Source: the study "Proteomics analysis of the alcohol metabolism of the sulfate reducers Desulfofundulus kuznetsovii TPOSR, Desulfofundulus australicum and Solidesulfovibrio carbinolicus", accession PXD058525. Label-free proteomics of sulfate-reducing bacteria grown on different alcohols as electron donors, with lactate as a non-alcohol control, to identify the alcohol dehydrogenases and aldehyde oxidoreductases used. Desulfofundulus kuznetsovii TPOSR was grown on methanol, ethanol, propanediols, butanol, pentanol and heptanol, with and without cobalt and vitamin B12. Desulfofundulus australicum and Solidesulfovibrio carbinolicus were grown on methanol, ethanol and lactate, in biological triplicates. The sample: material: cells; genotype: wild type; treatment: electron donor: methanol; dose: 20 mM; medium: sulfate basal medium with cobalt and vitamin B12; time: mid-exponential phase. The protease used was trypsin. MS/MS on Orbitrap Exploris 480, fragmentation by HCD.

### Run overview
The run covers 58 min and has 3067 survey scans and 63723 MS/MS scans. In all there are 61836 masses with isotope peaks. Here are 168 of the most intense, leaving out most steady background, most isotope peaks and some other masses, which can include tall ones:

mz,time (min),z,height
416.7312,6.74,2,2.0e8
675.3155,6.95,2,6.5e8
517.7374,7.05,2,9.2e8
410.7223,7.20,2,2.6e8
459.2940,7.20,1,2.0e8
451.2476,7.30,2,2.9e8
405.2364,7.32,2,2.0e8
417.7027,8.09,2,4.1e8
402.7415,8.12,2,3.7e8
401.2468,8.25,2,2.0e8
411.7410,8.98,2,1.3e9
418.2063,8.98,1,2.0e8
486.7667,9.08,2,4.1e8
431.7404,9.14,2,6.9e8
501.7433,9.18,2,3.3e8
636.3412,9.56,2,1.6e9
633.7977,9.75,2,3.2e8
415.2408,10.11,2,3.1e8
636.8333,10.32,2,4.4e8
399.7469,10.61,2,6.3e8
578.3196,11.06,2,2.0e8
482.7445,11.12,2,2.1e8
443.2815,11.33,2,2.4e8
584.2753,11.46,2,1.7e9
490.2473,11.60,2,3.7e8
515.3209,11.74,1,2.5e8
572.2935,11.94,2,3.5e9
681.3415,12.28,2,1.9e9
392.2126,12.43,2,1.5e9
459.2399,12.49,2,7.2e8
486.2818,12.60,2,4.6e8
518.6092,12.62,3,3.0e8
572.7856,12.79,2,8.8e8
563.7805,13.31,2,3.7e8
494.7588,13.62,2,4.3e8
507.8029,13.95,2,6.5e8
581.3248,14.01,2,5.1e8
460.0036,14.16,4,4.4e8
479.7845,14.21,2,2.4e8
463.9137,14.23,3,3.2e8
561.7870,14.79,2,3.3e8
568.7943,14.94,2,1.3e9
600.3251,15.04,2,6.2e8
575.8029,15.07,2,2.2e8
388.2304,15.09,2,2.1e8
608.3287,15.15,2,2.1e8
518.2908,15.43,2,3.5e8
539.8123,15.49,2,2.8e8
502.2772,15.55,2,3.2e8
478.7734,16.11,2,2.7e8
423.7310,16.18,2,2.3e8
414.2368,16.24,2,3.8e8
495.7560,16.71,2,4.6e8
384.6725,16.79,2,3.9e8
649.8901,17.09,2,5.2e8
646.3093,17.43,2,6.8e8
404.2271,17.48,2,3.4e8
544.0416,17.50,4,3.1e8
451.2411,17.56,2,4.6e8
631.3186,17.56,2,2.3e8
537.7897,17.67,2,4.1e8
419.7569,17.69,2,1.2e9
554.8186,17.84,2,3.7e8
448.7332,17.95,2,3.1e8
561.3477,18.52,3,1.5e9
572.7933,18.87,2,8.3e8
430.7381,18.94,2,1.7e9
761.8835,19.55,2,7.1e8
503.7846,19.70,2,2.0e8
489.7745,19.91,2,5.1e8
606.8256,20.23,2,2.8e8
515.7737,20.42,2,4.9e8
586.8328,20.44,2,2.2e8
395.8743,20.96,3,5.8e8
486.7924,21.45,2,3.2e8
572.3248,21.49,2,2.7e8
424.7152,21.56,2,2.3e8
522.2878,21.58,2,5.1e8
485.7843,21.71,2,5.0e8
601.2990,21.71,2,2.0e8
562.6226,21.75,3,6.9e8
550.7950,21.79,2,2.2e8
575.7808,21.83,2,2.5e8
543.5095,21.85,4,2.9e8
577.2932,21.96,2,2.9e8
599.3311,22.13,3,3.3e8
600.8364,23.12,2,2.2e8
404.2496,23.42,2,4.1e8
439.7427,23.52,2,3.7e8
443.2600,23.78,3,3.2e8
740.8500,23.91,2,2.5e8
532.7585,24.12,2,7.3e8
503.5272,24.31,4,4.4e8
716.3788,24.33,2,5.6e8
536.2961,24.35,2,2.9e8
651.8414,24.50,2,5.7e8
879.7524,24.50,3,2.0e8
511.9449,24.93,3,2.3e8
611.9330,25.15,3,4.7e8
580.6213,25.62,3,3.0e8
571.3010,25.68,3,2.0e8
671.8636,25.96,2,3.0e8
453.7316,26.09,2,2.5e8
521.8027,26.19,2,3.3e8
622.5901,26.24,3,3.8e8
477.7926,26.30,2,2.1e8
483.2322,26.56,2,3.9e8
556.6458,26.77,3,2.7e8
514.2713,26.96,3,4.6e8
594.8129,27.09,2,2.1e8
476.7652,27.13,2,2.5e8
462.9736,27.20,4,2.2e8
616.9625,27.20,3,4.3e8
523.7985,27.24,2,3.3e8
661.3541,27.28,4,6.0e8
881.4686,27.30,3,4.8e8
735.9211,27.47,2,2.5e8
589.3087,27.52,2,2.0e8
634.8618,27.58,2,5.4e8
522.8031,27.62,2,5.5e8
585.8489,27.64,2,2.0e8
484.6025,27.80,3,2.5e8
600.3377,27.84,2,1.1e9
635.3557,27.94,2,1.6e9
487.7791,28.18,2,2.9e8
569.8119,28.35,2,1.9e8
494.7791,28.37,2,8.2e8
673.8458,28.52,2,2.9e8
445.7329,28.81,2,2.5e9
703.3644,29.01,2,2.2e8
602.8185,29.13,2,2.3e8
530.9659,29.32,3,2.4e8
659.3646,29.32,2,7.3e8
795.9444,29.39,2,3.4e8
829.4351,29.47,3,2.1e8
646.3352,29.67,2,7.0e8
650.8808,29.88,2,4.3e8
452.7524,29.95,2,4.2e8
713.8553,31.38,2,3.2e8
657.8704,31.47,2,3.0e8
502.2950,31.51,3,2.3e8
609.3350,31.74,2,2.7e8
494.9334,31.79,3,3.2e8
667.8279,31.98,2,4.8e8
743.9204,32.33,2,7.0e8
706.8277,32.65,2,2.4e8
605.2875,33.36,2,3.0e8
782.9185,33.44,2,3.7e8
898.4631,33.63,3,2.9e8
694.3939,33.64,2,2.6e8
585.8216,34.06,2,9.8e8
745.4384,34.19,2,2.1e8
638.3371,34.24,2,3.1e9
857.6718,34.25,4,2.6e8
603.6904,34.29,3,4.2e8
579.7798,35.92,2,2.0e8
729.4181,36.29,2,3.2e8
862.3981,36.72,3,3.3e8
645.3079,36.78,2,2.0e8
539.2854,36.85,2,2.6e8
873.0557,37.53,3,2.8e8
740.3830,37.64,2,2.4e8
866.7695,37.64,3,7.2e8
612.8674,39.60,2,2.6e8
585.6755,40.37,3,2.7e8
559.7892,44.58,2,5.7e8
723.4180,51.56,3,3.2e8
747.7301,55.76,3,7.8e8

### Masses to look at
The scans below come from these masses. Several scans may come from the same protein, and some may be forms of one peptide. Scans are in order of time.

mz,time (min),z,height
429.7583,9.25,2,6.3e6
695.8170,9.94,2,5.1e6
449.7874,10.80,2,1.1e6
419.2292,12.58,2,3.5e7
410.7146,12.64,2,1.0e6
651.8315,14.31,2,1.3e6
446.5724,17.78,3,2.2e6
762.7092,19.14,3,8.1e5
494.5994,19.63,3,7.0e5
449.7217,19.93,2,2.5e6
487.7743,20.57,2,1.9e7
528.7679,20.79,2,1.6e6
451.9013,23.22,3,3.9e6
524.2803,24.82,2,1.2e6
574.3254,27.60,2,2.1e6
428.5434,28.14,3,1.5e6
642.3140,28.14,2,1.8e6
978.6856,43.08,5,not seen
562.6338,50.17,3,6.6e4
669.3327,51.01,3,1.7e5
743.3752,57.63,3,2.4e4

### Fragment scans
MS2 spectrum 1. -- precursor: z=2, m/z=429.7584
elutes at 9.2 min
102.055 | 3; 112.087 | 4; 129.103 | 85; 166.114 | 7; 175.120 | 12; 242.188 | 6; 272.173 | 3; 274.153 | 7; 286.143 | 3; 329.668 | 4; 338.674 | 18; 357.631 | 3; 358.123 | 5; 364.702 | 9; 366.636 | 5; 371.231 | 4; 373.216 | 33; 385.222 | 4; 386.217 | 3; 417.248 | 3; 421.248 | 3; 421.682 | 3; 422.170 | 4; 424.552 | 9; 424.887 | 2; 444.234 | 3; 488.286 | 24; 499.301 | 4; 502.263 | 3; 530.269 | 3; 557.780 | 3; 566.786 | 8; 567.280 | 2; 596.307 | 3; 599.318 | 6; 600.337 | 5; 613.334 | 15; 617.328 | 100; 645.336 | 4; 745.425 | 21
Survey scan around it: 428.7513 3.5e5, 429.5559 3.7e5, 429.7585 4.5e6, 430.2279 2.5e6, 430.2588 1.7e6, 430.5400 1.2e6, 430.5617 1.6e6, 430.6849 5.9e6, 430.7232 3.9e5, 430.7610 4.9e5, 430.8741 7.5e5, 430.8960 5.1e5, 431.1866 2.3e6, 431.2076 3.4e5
Suggested sequence: IKEAIER (confidence 98%)
From: RNA polymerase-binding transcription factor DksA (dksA, A0A4P6HS17, Solidesulfovibrio carbinolicus)
Fragment ions:
102.055: immonium E
112.087: immonium R-NH3
175.120: y1
242.188: b2
364.702: y6-NH3 2+
371.231: b3
373.216: y6 2+
417.248: y3
421.248: prec-NH3 2+
488.286: y4
599.318: y5-H2O
617.328: y5
745.425: y6

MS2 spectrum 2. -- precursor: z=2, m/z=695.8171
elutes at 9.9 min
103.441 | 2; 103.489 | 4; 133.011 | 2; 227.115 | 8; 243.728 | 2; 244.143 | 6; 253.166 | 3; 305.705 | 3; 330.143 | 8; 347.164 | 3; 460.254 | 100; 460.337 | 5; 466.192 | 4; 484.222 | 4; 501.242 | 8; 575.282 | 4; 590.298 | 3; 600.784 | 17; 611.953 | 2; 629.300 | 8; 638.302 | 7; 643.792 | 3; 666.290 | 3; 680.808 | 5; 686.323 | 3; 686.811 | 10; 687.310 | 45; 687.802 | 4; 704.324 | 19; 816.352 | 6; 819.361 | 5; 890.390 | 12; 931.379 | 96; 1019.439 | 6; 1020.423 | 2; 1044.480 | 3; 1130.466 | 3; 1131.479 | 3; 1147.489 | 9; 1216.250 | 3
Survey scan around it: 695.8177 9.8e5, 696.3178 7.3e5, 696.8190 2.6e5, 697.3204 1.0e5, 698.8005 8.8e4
Suggested sequence: SRQEADEDLRGD (confidence 99%)
From: RNA polymerase-binding transcription factor DksA (dksA, A0A4P6HS17, Solidesulfovibrio carbinolicus)
Fragment ions:
227.115: b2-NH3
244.143: b2
330.143: y3-NH3
347.164: y3
460.254: y4
466.192: b8 2+
484.222: b4-NH3
501.242: b4
575.282: y5
600.784: b10 2+
629.300: b11 2+
643.792: y11-NH3 2+
686.323: y6-H2O
686.811: prec-H2O 2+
687.310: b6
704.324: y6
816.352: b7
819.361: y7
890.390: y8
931.379: b8
1019.439: y9
1130.466: y10-NH3
1131.479: y10-NH3 13C
1147.489: y10

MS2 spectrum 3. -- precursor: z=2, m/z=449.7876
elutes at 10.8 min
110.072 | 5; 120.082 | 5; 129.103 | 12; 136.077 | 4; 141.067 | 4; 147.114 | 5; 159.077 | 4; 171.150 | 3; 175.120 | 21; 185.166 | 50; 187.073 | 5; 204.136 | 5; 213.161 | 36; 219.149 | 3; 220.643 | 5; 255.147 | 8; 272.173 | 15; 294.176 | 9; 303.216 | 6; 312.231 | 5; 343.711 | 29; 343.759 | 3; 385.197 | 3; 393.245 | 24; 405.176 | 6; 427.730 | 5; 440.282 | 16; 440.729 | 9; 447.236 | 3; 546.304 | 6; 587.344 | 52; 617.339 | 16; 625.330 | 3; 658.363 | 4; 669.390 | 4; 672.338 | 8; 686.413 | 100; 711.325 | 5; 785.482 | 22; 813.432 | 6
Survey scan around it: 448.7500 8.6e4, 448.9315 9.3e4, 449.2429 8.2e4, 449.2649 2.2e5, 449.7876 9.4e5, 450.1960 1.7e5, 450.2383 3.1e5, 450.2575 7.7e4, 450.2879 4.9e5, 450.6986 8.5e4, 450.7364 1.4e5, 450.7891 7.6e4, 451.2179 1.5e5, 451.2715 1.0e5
Suggested sequence: IVVFHKR (confidence 95%)
From: Large ribosomal subunit protein bL21 (rplU, A0A4P6HMB0, Solidesulfovibrio carbinolicus)
Fragment ions:
110.072: immonium H
120.082: immonium F
175.120: y1
185.166: a2
213.161: b2
294.176: y4 2+
303.216: y2
312.231: b3
343.711: y5 2+
393.245: y6 2+
587.344: y4
669.390: y5-NH3
686.413: y5
785.482: y6

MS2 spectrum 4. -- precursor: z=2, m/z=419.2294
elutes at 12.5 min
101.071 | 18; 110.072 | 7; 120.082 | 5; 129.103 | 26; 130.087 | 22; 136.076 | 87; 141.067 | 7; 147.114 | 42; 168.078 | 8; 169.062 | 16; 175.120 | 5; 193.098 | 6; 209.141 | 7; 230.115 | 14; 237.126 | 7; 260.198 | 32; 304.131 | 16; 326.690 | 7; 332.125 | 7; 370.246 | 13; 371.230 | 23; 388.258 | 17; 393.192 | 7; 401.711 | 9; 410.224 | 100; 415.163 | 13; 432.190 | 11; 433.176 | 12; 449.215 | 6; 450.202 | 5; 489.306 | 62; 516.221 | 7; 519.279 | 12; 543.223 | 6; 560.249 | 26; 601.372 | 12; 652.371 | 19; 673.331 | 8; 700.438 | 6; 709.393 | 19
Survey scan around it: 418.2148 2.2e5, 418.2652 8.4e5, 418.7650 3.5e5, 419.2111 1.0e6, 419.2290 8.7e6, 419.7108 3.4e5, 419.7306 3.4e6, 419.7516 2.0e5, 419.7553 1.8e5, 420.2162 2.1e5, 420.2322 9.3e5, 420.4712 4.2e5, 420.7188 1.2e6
Suggested sequence: QGYTQLK (confidence 99%)
From: Large ribosomal subunit protein bL21 (rplU, A0A4P6HMB0, Solidesulfovibrio carbinolicus)
Fragment ions:
101.071: a1
129.103: y1-H2O
130.087: y1-NH3
136.076: immonium Y
147.114: y1
168.078: b2-H2O
169.062: b2-NH3
230.115: TQ internal
260.198: y2
326.690: y5 2+
332.125: b3-NH3
370.246: y3-H2O
371.230: y3-NH3
388.258: y3
410.224: prec-H2O 2+
432.190: b4-H2O
433.176: b4-NH3
450.202: b4
489.306: y4
560.249: b5-H2O
652.371: y5
673.331: b6-H2O
709.393: y6

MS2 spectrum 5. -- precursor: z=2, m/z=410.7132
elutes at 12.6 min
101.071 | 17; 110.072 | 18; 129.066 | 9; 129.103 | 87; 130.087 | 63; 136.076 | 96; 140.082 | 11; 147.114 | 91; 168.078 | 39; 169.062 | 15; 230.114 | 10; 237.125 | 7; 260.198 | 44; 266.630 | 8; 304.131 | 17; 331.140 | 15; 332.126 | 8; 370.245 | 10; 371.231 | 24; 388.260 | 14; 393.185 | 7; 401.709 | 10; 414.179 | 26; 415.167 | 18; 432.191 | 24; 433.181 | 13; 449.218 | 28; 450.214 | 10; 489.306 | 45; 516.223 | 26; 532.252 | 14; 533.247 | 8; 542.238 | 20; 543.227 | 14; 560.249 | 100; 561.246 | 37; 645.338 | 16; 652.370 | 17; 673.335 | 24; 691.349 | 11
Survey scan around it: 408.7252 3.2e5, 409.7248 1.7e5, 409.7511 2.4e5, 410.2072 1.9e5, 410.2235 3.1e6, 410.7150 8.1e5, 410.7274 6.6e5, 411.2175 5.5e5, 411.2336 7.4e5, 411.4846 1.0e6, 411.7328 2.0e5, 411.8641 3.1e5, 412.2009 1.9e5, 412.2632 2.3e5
Against scan 4, the neutral mass is about 17.03 Da lighter. The peaks in common include that scan's y1, y2, y3, y4 and y5.
Suggested sequence: [Gln->pyro-Glu]-QGYTQLK (confidence 90%)
From: Large ribosomal subunit protein bL21 (rplU, A0A4P6HMB0, Solidesulfovibrio carbinolicus)
Fragment ions:
101.071: immonium Q
129.103: y1-H2O
130.087: y1-NH3
136.076: immonium Y
147.114: y1
169.062: b2
230.114: TQ internal
260.198: y2
304.131: a3
332.126: b3
370.245: y3-H2O
371.231: y3-NH3
388.260: y3
401.709: prec-H2O 2+
415.167: b4-H2O
489.306: y4
543.227: b5-H2O
652.370: y5

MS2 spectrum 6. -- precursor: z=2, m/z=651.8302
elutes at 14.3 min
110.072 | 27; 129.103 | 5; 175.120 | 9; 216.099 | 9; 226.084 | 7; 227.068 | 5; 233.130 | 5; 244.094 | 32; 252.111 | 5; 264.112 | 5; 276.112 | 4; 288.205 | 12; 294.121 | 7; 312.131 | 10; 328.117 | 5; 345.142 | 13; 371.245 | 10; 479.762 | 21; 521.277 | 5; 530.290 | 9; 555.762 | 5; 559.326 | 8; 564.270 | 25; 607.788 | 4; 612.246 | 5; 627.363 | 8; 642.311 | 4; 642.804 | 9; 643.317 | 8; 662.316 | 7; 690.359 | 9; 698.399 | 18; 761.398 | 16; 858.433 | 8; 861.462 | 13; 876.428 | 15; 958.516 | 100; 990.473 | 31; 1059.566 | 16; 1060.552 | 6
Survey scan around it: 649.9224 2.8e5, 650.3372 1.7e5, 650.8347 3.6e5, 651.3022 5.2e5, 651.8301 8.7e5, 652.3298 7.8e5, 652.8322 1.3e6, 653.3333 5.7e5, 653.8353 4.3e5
Suggested sequence: NETPYAQQPVR (confidence 99%)
From: Sialate O-acetylesterase domain-containing protein (C3Y92_20290, A0A4P6HQL5, Solidesulfovibrio carbinolicus)
Fragment ions:
175.120: y1
216.099: a2
226.084: b2-H2O
227.068: b2-NH3
244.094: b2
328.117: b3-NH3
345.142: b3
371.245: y3
479.762: y8 2+
521.277: y9-H2O 2+
530.290: y9 2+
627.363: y5
643.317: prec-NH3 2+
698.399: y6
861.462: y7
958.516: y8
1059.566: y9
Probably co-isolated: SSHNDAMAAELR (2+, m/z 651.30): y2 288.205, b3 312.131, y5 559.326, y7 761.398, y8 876.428, y9 990.473

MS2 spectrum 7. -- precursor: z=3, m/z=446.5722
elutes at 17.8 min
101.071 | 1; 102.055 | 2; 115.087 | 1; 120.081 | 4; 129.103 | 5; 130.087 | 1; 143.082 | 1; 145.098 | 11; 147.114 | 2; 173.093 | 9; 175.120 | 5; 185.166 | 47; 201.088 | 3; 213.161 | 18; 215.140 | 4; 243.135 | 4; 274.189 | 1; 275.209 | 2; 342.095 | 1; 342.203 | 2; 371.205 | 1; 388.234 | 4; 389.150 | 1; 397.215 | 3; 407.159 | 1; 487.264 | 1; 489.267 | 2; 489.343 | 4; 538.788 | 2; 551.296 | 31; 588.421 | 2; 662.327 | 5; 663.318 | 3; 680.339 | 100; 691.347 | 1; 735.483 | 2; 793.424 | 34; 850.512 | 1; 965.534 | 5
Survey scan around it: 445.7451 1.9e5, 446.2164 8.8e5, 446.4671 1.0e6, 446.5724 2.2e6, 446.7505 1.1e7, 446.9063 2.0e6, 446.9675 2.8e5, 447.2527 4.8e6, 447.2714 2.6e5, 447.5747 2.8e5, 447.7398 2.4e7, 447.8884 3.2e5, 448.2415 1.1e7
Suggested sequence: ATAESDRAFTLR (confidence 45%); else other (confidence 55%)
From: RNA polymerase-binding transcription factor DksA (dksA, A0A4P6HS17, Solidesulfovibrio carbinolicus), if the peptide is right
Fragment ions:
102.055: immonium E
120.081: immonium F
145.098: a2
173.093: b2
175.120: y1
538.788: y9-H2O 2+
965.534: y8

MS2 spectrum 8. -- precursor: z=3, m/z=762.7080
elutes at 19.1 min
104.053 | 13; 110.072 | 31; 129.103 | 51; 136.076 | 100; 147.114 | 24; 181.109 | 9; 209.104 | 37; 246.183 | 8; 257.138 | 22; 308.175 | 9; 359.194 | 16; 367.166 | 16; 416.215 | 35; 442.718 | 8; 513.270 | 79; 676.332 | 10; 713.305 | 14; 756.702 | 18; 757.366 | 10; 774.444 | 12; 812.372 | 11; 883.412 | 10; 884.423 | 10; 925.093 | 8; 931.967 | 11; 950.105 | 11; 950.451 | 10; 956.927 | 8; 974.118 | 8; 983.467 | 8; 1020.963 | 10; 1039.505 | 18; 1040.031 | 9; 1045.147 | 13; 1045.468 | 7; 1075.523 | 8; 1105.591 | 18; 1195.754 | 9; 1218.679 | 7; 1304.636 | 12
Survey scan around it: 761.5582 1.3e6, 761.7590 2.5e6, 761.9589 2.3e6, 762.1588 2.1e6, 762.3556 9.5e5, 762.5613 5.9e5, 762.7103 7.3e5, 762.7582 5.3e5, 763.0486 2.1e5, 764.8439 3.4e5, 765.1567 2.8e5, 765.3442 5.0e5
Suggested sequence: HASQTGMVAVN[Deamidated]DYHGDLDKVK (confidence 90%)
From: Sialate O-acetylesterase domain-containing protein (C3Y92_20290, A0A4P6HQL5, Solidesulfovibrio carbinolicus)
Fragment ions:
104.053: immonium M
110.072: immonium H
129.103: y1-H2O
136.076: immonium Y
147.114: y1
181.109: a2
209.104: b2
246.183: y2
713.305: b7
756.702: prec-H2O 3+
774.444: y7
812.372: b8
883.412: b9
884.423: b9 13C
931.967: y17 2+
956.927: b18 2+
1020.963: b19 2+
1039.505: y19 2+
1304.636: y11

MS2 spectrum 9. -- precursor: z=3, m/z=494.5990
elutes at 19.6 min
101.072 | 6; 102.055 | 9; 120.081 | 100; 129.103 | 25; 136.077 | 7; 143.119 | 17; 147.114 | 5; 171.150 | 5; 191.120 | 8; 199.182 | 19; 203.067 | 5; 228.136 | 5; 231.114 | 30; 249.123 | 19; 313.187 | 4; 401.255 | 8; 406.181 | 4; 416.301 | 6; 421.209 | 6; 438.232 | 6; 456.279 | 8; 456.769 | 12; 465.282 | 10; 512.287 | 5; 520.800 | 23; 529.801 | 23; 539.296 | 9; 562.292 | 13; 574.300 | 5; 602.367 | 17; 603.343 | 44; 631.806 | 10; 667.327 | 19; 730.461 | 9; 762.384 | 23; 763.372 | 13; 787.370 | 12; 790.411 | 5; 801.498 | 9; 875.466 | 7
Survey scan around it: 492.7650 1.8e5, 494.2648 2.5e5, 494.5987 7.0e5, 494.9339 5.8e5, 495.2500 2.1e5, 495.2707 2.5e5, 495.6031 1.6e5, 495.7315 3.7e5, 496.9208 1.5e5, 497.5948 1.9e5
Suggested sequence: EFFEQAKGELRK (confidence 99%)
From: Protein translocase subunit SecE (secE, A0A4P6HK99, Solidesulfovibrio carbinolicus)
Fragment ions:
101.072: immonium Q
102.055: a1
120.081: immonium F
129.103: y1-H2O
147.114: y1
249.123: a2
401.255: y7 2+
406.181: b3-H2O
416.301: y3
456.279: y8-H2O 2+
456.769: y8-NH3 2+
465.282: y8 2+
520.800: y9-H2O 2+
529.801: y9 2+
602.367: y5
603.343: y10 2+
730.461: y6
801.498: y7

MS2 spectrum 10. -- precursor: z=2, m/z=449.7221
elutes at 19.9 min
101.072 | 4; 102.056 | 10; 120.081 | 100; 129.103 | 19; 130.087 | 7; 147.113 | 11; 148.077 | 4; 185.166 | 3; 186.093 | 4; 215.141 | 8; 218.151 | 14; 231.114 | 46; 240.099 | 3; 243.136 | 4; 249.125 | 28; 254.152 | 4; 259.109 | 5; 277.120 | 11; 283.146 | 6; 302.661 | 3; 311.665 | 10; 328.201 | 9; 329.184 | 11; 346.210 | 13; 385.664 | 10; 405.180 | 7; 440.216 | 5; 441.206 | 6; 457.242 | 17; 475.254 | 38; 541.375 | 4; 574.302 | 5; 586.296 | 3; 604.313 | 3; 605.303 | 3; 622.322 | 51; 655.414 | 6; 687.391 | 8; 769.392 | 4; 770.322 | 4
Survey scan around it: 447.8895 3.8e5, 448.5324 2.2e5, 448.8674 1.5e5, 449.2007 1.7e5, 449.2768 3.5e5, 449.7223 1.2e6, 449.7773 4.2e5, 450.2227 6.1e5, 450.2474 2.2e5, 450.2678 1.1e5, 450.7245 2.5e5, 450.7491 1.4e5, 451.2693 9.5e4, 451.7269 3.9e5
Compared with scan 9, the neutral mass is about 583.35 Da lighter. The peaks in common include that scan's y1. Shifted by that mass, divided by the ion's charge: that scan's y7 to 218.151 (y2 here), y10 2+ to 311.665 (y5 2+ here).
Suggested sequence: EFFEQAK (confidence 99%)
From: Protein translocase subunit SecE (secE, A0A4P6HK99, Solidesulfovibrio carbinolicus)
Fragment ions:
101.072: immonium Q
102.056: a1
120.081: immonium F
129.103: y1-H2O
130.087: y1-NH3
147.113: y1
218.151: y2
249.125: a2
259.109: b2-H2O
277.120: b2
302.661: y5-H2O 2+
311.665: y5 2+
328.201: y3-H2O
329.184: y3-NH3
346.210: y3
405.180: FEQ internal
441.206: prec-NH3 2+
457.242: y4-H2O
475.254: y4
604.313: y5-H2O
622.322: y5
769.392: y6

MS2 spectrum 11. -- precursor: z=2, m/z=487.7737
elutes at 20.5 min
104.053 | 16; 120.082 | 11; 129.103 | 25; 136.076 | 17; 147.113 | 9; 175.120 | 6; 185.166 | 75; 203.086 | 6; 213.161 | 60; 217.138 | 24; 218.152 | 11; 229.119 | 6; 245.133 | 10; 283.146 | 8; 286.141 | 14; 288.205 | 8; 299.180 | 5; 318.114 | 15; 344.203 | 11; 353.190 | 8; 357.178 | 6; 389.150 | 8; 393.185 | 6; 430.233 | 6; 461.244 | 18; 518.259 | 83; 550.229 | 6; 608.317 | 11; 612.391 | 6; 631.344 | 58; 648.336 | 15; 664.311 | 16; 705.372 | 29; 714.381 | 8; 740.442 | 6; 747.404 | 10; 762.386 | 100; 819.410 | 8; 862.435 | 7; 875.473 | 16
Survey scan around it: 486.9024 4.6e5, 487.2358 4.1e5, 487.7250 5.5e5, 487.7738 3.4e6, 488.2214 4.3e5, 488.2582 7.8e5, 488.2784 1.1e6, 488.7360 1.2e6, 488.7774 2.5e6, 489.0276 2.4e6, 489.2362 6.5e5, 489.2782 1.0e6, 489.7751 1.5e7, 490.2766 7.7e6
Suggested sequence: VLMIGGGEAK (confidence 99%)
From: Large ribosomal subunit protein bL21 (rplU, A0A4P6HMB0, Solidesulfovibrio carbinolicus)
Fragment ions:
104.053: immonium M
129.103: y1-H2O
147.113: y1
185.166: a2
213.161: b2
217.138: LM-CO internal
218.152: y2
245.133: LM internal
344.203: b3
518.259: y6
631.344: y7
762.386: y8
875.473: y9

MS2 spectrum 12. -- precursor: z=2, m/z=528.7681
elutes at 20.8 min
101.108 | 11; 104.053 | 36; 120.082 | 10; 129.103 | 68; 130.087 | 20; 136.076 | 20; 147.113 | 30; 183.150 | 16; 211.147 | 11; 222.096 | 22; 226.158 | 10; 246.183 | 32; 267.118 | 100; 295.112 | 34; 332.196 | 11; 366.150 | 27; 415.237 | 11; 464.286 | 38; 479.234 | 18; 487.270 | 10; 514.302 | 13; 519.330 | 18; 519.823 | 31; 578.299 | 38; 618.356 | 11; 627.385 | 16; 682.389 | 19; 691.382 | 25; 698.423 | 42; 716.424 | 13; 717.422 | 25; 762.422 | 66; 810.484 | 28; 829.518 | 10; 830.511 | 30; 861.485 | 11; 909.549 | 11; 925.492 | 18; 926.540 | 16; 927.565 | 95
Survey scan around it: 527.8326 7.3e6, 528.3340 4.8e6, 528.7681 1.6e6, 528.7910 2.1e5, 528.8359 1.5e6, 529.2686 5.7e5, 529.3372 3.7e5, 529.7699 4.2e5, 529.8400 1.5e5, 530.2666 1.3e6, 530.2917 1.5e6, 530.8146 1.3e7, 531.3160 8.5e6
Suggested sequence: MYAIVM[Oxidation]AGGK (confidence 99%)
From: Large ribosomal subunit protein bL21 (rplU, A0A4P6HMB0, Solidesulfovibrio carbinolicus)
Fragment ions:
101.108: immonium K
104.053: immonium M
129.103: y1-H2O
130.087: y1-NH3
136.076: immonium Y
147.113: y1
267.118: a2
295.112: b2
332.196: y4
366.150: b3
479.234: b4
514.302: y6-CH4SO
578.299: b5
627.385: y7-CH4SO
691.382: y7
698.423: y8-CH4SO
762.422: y8
861.485: y9-CH4SO
925.492: y9

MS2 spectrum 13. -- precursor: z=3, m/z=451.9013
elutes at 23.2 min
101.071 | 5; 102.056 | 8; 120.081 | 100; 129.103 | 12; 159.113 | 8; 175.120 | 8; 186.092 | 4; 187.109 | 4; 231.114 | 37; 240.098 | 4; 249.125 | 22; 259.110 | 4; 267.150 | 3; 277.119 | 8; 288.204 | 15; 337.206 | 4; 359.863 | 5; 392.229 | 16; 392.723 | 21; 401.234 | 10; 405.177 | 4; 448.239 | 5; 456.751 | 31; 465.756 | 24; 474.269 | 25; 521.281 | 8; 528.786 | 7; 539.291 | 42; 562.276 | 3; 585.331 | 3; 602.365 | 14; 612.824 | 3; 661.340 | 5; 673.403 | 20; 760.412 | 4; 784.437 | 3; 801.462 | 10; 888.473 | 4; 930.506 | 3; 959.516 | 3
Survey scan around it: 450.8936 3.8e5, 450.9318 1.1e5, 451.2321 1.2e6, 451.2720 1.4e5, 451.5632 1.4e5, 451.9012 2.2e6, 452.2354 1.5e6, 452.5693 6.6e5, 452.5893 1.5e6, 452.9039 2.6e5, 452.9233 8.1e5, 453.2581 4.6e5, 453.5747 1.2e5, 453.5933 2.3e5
Compared with scan 9, the neutral mass is about 128.09 Da lighter. Moved by the same mass, divided by the ion's charge: scan 9's y3 to 288.204 (y2 here), y5 to 474.269 (y4 here), y6 to 602.365 (y5 here), y7 to 673.403 (y6 here), y7 2+ to 337.206 (y6 2+ here).
Suggested sequence: EFFEQAKGELR (confidence 99%)
From: Protein translocase subunit SecE (secE, A0A4P6HK99, Solidesulfovibrio carbinolicus)
Fragment ions:
101.071: immonium Q
102.056: a1
120.081: immonium F
175.120: y1
249.125: a2
259.110: b2-H2O
277.119: b2
288.204: y2
337.206: y6 2+
359.863: y9 3+
392.229: y7-H2O 2+
392.723: y7-NH3 2+
401.234: y7 2+
405.177: FEQ internal
456.751: y8-H2O 2+
465.756: y8 2+
474.269: y4
539.291: y9 2+
602.365: y5
612.824: y10 2+
673.403: y6
784.437: y7-NH3
801.462: y7
930.506: y8
Probably co-isolated: SVLPAQVVSHYR (3+, m/z 452.59): b2 187.109, y4 562.276, y5 661.340, y6 760.412, y7 888.473, y8 959.516

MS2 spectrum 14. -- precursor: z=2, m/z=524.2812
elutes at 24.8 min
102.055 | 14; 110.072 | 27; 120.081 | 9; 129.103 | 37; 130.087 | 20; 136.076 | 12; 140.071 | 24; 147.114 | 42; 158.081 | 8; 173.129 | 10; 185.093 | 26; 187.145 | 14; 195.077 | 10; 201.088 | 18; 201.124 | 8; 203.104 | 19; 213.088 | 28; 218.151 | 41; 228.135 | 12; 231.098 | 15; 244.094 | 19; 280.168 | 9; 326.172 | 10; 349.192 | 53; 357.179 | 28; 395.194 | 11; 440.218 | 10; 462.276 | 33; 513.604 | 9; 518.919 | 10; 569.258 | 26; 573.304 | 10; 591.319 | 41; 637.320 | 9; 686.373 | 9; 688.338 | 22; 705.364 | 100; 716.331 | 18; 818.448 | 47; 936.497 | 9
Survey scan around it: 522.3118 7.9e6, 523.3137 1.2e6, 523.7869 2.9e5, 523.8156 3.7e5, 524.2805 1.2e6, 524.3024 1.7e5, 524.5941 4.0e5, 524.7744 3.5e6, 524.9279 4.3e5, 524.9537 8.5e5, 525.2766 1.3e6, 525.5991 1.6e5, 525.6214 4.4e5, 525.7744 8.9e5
Suggested sequence: unassigned

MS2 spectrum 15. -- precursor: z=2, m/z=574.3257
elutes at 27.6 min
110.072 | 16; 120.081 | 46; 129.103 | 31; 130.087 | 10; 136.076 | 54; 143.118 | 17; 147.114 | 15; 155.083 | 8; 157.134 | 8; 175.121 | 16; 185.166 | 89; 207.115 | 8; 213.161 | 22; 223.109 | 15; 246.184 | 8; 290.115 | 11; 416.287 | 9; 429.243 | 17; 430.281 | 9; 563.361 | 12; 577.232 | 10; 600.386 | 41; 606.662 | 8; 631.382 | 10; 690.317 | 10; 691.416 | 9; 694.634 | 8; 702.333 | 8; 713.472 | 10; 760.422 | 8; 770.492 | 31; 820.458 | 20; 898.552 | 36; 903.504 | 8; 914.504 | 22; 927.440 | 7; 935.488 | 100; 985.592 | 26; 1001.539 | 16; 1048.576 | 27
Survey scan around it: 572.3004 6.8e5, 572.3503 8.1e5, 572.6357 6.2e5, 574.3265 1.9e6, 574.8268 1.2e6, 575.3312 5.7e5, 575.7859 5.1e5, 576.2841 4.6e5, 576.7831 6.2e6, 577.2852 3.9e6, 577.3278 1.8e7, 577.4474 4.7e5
Suggested sequence: VLDEQFGIVK (confidence 99%)
From: Glyceraldehyde-3-phosphate dehydrogenase (SAMN02745218_00047, A0A1M4S9V8, Desulfofundulus australicus)
Fragment ions:
120.081: immonium F
129.103: y1-H2O
130.087: y1-NH3
147.114: y1
185.166: a2
213.161: b2
246.184: y2
416.287: y4
563.361: y5
691.416: y6
820.458: y7
935.488: y8
1001.539: b9
1048.576: y9

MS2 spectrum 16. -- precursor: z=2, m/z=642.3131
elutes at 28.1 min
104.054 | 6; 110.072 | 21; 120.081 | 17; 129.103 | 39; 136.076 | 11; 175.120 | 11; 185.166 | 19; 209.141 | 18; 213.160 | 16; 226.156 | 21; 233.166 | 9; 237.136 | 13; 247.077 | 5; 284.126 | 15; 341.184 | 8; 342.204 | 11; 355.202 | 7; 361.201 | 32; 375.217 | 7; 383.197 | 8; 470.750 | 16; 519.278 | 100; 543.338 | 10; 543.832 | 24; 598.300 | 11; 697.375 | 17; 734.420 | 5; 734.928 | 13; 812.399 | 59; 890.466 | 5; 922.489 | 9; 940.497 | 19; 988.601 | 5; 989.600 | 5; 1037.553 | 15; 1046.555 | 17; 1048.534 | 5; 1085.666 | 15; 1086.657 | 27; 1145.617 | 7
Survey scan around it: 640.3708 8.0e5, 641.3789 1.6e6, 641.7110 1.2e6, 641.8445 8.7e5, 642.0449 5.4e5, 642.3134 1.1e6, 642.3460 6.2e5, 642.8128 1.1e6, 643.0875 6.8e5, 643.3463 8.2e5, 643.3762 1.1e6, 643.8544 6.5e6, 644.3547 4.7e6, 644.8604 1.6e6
Suggested sequence: MDPKDVEFFR (confidence 99%)
From: RNA polymerase-binding transcription factor DksA (dksA, A0A4P6HS17, Solidesulfovibrio carbinolicus)
Fragment ions:
104.054: immonium M
120.081: immonium F
175.120: y1
226.156: PK internal
247.077: b2
341.184: DPK internal
470.750: y7 2+
519.278: y8 2+
598.300: y4
697.375: y5
812.399: y6
922.489: y7-H2O
940.497: y7
1037.553: y8

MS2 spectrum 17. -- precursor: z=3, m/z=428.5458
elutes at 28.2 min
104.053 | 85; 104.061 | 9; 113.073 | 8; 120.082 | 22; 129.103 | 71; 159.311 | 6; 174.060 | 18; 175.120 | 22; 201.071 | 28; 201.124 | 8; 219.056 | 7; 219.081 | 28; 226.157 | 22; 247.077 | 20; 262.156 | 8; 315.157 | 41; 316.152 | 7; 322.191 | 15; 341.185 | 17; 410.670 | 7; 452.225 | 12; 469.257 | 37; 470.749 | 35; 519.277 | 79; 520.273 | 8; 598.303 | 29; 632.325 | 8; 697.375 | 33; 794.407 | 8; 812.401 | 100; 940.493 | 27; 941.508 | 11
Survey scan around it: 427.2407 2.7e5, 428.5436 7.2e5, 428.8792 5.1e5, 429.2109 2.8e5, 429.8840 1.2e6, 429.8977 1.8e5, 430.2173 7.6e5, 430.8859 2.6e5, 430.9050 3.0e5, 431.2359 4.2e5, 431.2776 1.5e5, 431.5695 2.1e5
Same neutral mass as scan 16, in a different charge state and at about the same time. The peaks in common include scan 16's b2, y1, y4, y5, y6, y7, y7 2+ and y8 2+.
Suggested sequence: MDPKDVEFFR (confidence 99%)
From: RNA polymerase-binding transcription factor DksA (dksA, A0A4P6HS17, Solidesulfovibrio carbinolicus)
Fragment ions:
104.053: immonium M
120.082: immonium F
175.120: y1
219.081: a2
226.157: PK internal
247.077: b2
322.191: y2
341.185: DPK internal
452.225: y3-NH3
469.257: y3
470.749: y7 2+
519.277: y8 2+
598.303: y4
697.375: y5
812.401: y6
940.493: y7

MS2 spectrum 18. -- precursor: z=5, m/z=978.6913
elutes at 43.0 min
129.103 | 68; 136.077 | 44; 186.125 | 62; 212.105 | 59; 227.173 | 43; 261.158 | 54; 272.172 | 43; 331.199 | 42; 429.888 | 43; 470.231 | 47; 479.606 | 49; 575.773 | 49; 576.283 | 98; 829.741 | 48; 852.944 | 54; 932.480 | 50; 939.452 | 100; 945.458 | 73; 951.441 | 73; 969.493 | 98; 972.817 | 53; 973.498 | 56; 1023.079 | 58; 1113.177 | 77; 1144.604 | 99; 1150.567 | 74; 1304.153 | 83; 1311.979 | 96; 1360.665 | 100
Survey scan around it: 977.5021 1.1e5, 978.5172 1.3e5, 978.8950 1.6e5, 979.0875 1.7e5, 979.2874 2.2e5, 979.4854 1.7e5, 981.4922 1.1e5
Suggested sequence: no reliable match

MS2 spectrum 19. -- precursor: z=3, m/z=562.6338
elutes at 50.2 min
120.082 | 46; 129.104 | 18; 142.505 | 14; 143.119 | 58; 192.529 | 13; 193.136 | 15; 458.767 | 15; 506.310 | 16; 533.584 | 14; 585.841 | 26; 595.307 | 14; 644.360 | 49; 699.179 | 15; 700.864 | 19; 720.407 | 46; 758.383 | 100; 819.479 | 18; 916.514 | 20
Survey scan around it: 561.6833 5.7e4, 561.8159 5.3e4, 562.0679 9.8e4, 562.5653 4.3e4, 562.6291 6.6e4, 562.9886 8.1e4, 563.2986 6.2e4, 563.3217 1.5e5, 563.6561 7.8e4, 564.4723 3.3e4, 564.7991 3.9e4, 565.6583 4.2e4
Suggested sequence: HGELWFPVVDAFLR (confidence 90%)
From: Sialate O-acetylesterase domain-containing protein (C3Y92_20290, A0A4P6HQL5, Solidesulfovibrio carbinolicus)
Fragment ions:
120.082: immonium F
458.767: y8 2+
506.310: y4
720.407: y6
819.479: y7

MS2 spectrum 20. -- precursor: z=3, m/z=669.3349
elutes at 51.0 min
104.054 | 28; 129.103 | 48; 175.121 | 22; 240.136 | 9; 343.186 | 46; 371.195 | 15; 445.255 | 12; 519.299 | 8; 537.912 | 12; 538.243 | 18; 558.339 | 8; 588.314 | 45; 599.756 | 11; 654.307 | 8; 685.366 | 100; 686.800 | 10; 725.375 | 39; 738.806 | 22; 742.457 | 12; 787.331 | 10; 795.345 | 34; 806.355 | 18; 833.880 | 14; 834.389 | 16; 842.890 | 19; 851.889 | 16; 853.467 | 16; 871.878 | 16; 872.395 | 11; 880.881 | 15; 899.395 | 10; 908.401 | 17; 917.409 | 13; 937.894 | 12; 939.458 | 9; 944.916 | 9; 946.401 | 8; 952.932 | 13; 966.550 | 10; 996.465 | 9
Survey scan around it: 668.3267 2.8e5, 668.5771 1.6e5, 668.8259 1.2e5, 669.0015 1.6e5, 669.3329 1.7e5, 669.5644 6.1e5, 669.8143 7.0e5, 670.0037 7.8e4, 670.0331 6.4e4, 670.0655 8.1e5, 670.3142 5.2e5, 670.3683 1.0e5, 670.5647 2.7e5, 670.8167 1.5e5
Suggested sequence: unknown

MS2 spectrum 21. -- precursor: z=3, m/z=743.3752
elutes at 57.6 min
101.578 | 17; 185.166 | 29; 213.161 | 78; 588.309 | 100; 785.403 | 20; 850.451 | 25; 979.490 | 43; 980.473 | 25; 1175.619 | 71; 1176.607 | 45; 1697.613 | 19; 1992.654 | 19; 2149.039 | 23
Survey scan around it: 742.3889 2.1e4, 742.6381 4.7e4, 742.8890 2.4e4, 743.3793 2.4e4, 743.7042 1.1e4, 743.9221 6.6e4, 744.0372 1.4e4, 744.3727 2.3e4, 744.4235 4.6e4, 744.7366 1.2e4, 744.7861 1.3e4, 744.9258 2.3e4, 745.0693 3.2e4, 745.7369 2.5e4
Suggested sequence: no reliable match

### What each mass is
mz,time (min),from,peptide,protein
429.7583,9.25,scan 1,IKEAIER,dksA
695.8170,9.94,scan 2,SRQEADEDLRGD,dksA
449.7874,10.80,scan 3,IVVFHKR,rplU
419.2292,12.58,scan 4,QGYTQLK,rplU
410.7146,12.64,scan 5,[Gln->pyro-Glu]-QGYTQLK,rplU
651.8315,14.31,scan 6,NETPYAQQPVR,Sialate O-acetylesterase domain-containing protein (A0A4P6HQL5)
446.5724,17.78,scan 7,ATAESDRAFTLR (only a guess),"dksA, if the peptide is right"
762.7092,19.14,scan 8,HASQTGMVAVN[Deamidated]DYHGDLDKVK,Sialate O-acetylesterase domain-containing protein (A0A4P6HQL5)
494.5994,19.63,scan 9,EFFEQAKGELRK,secE
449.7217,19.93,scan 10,EFFEQAK,secE
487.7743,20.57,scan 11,VLMIGGGEAK,rplU
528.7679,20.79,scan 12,MYAIVM[Oxidation]AGGK,rplU
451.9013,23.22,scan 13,EFFEQAKGELR,secE
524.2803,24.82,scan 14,not assigned,-
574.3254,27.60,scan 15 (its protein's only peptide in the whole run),VLDEQFGIVK,Glyceraldehyde-3-phosphate dehydrogenase (A0A1M4S9V8) (rests on one peptide)
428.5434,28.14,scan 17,MDPKDVEFFR,dksA
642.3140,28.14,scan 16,MDPKDVEFFR,dksA
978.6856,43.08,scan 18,not assigned,-
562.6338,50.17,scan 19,HGELWFPVVDAFLR,Sialate O-acetylesterase domain-containing protein (A0A4P6HQL5)
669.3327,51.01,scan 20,not assigned,-
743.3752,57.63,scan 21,not assigned,-

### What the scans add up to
- Scans 1, 2, 16 and 17: 3 peptides of RNA polymerase-binding transcription factor DksA (dksA, A0A4P6HS17, Solidesulfovibrio carbinolicus). These scans cover residues 1-10, 68-74 and 109-120 of its 120 residues. Scan 7 may belong here too.
- Scans 3, 4, 5, 11 and 12: 4 peptides of Large ribosomal subunit protein bL21 (rplU, A0A4P6HMB0, Solidesulfovibrio carbinolicus). These scans cover residues 1-10, 38-47, 71-77 and 90-96 of its 102 residues.
- Scans 6, 8 and 19: 3 peptides of Sialate O-acetylesterase domain-containing protein (C3Y92_20290, A0A4P6HQL5, Solidesulfovibrio carbinolicus). These scans cover residues 145-165, 291-301 and 342-355 of its 365 residues.
- Scans 9, 10 and 13: 3 peptides of Protein translocase subunit SecE (secE, A0A4P6HK99, Solidesulfovibrio carbinolicus). These scans cover residues 45-56 of its 99 residues.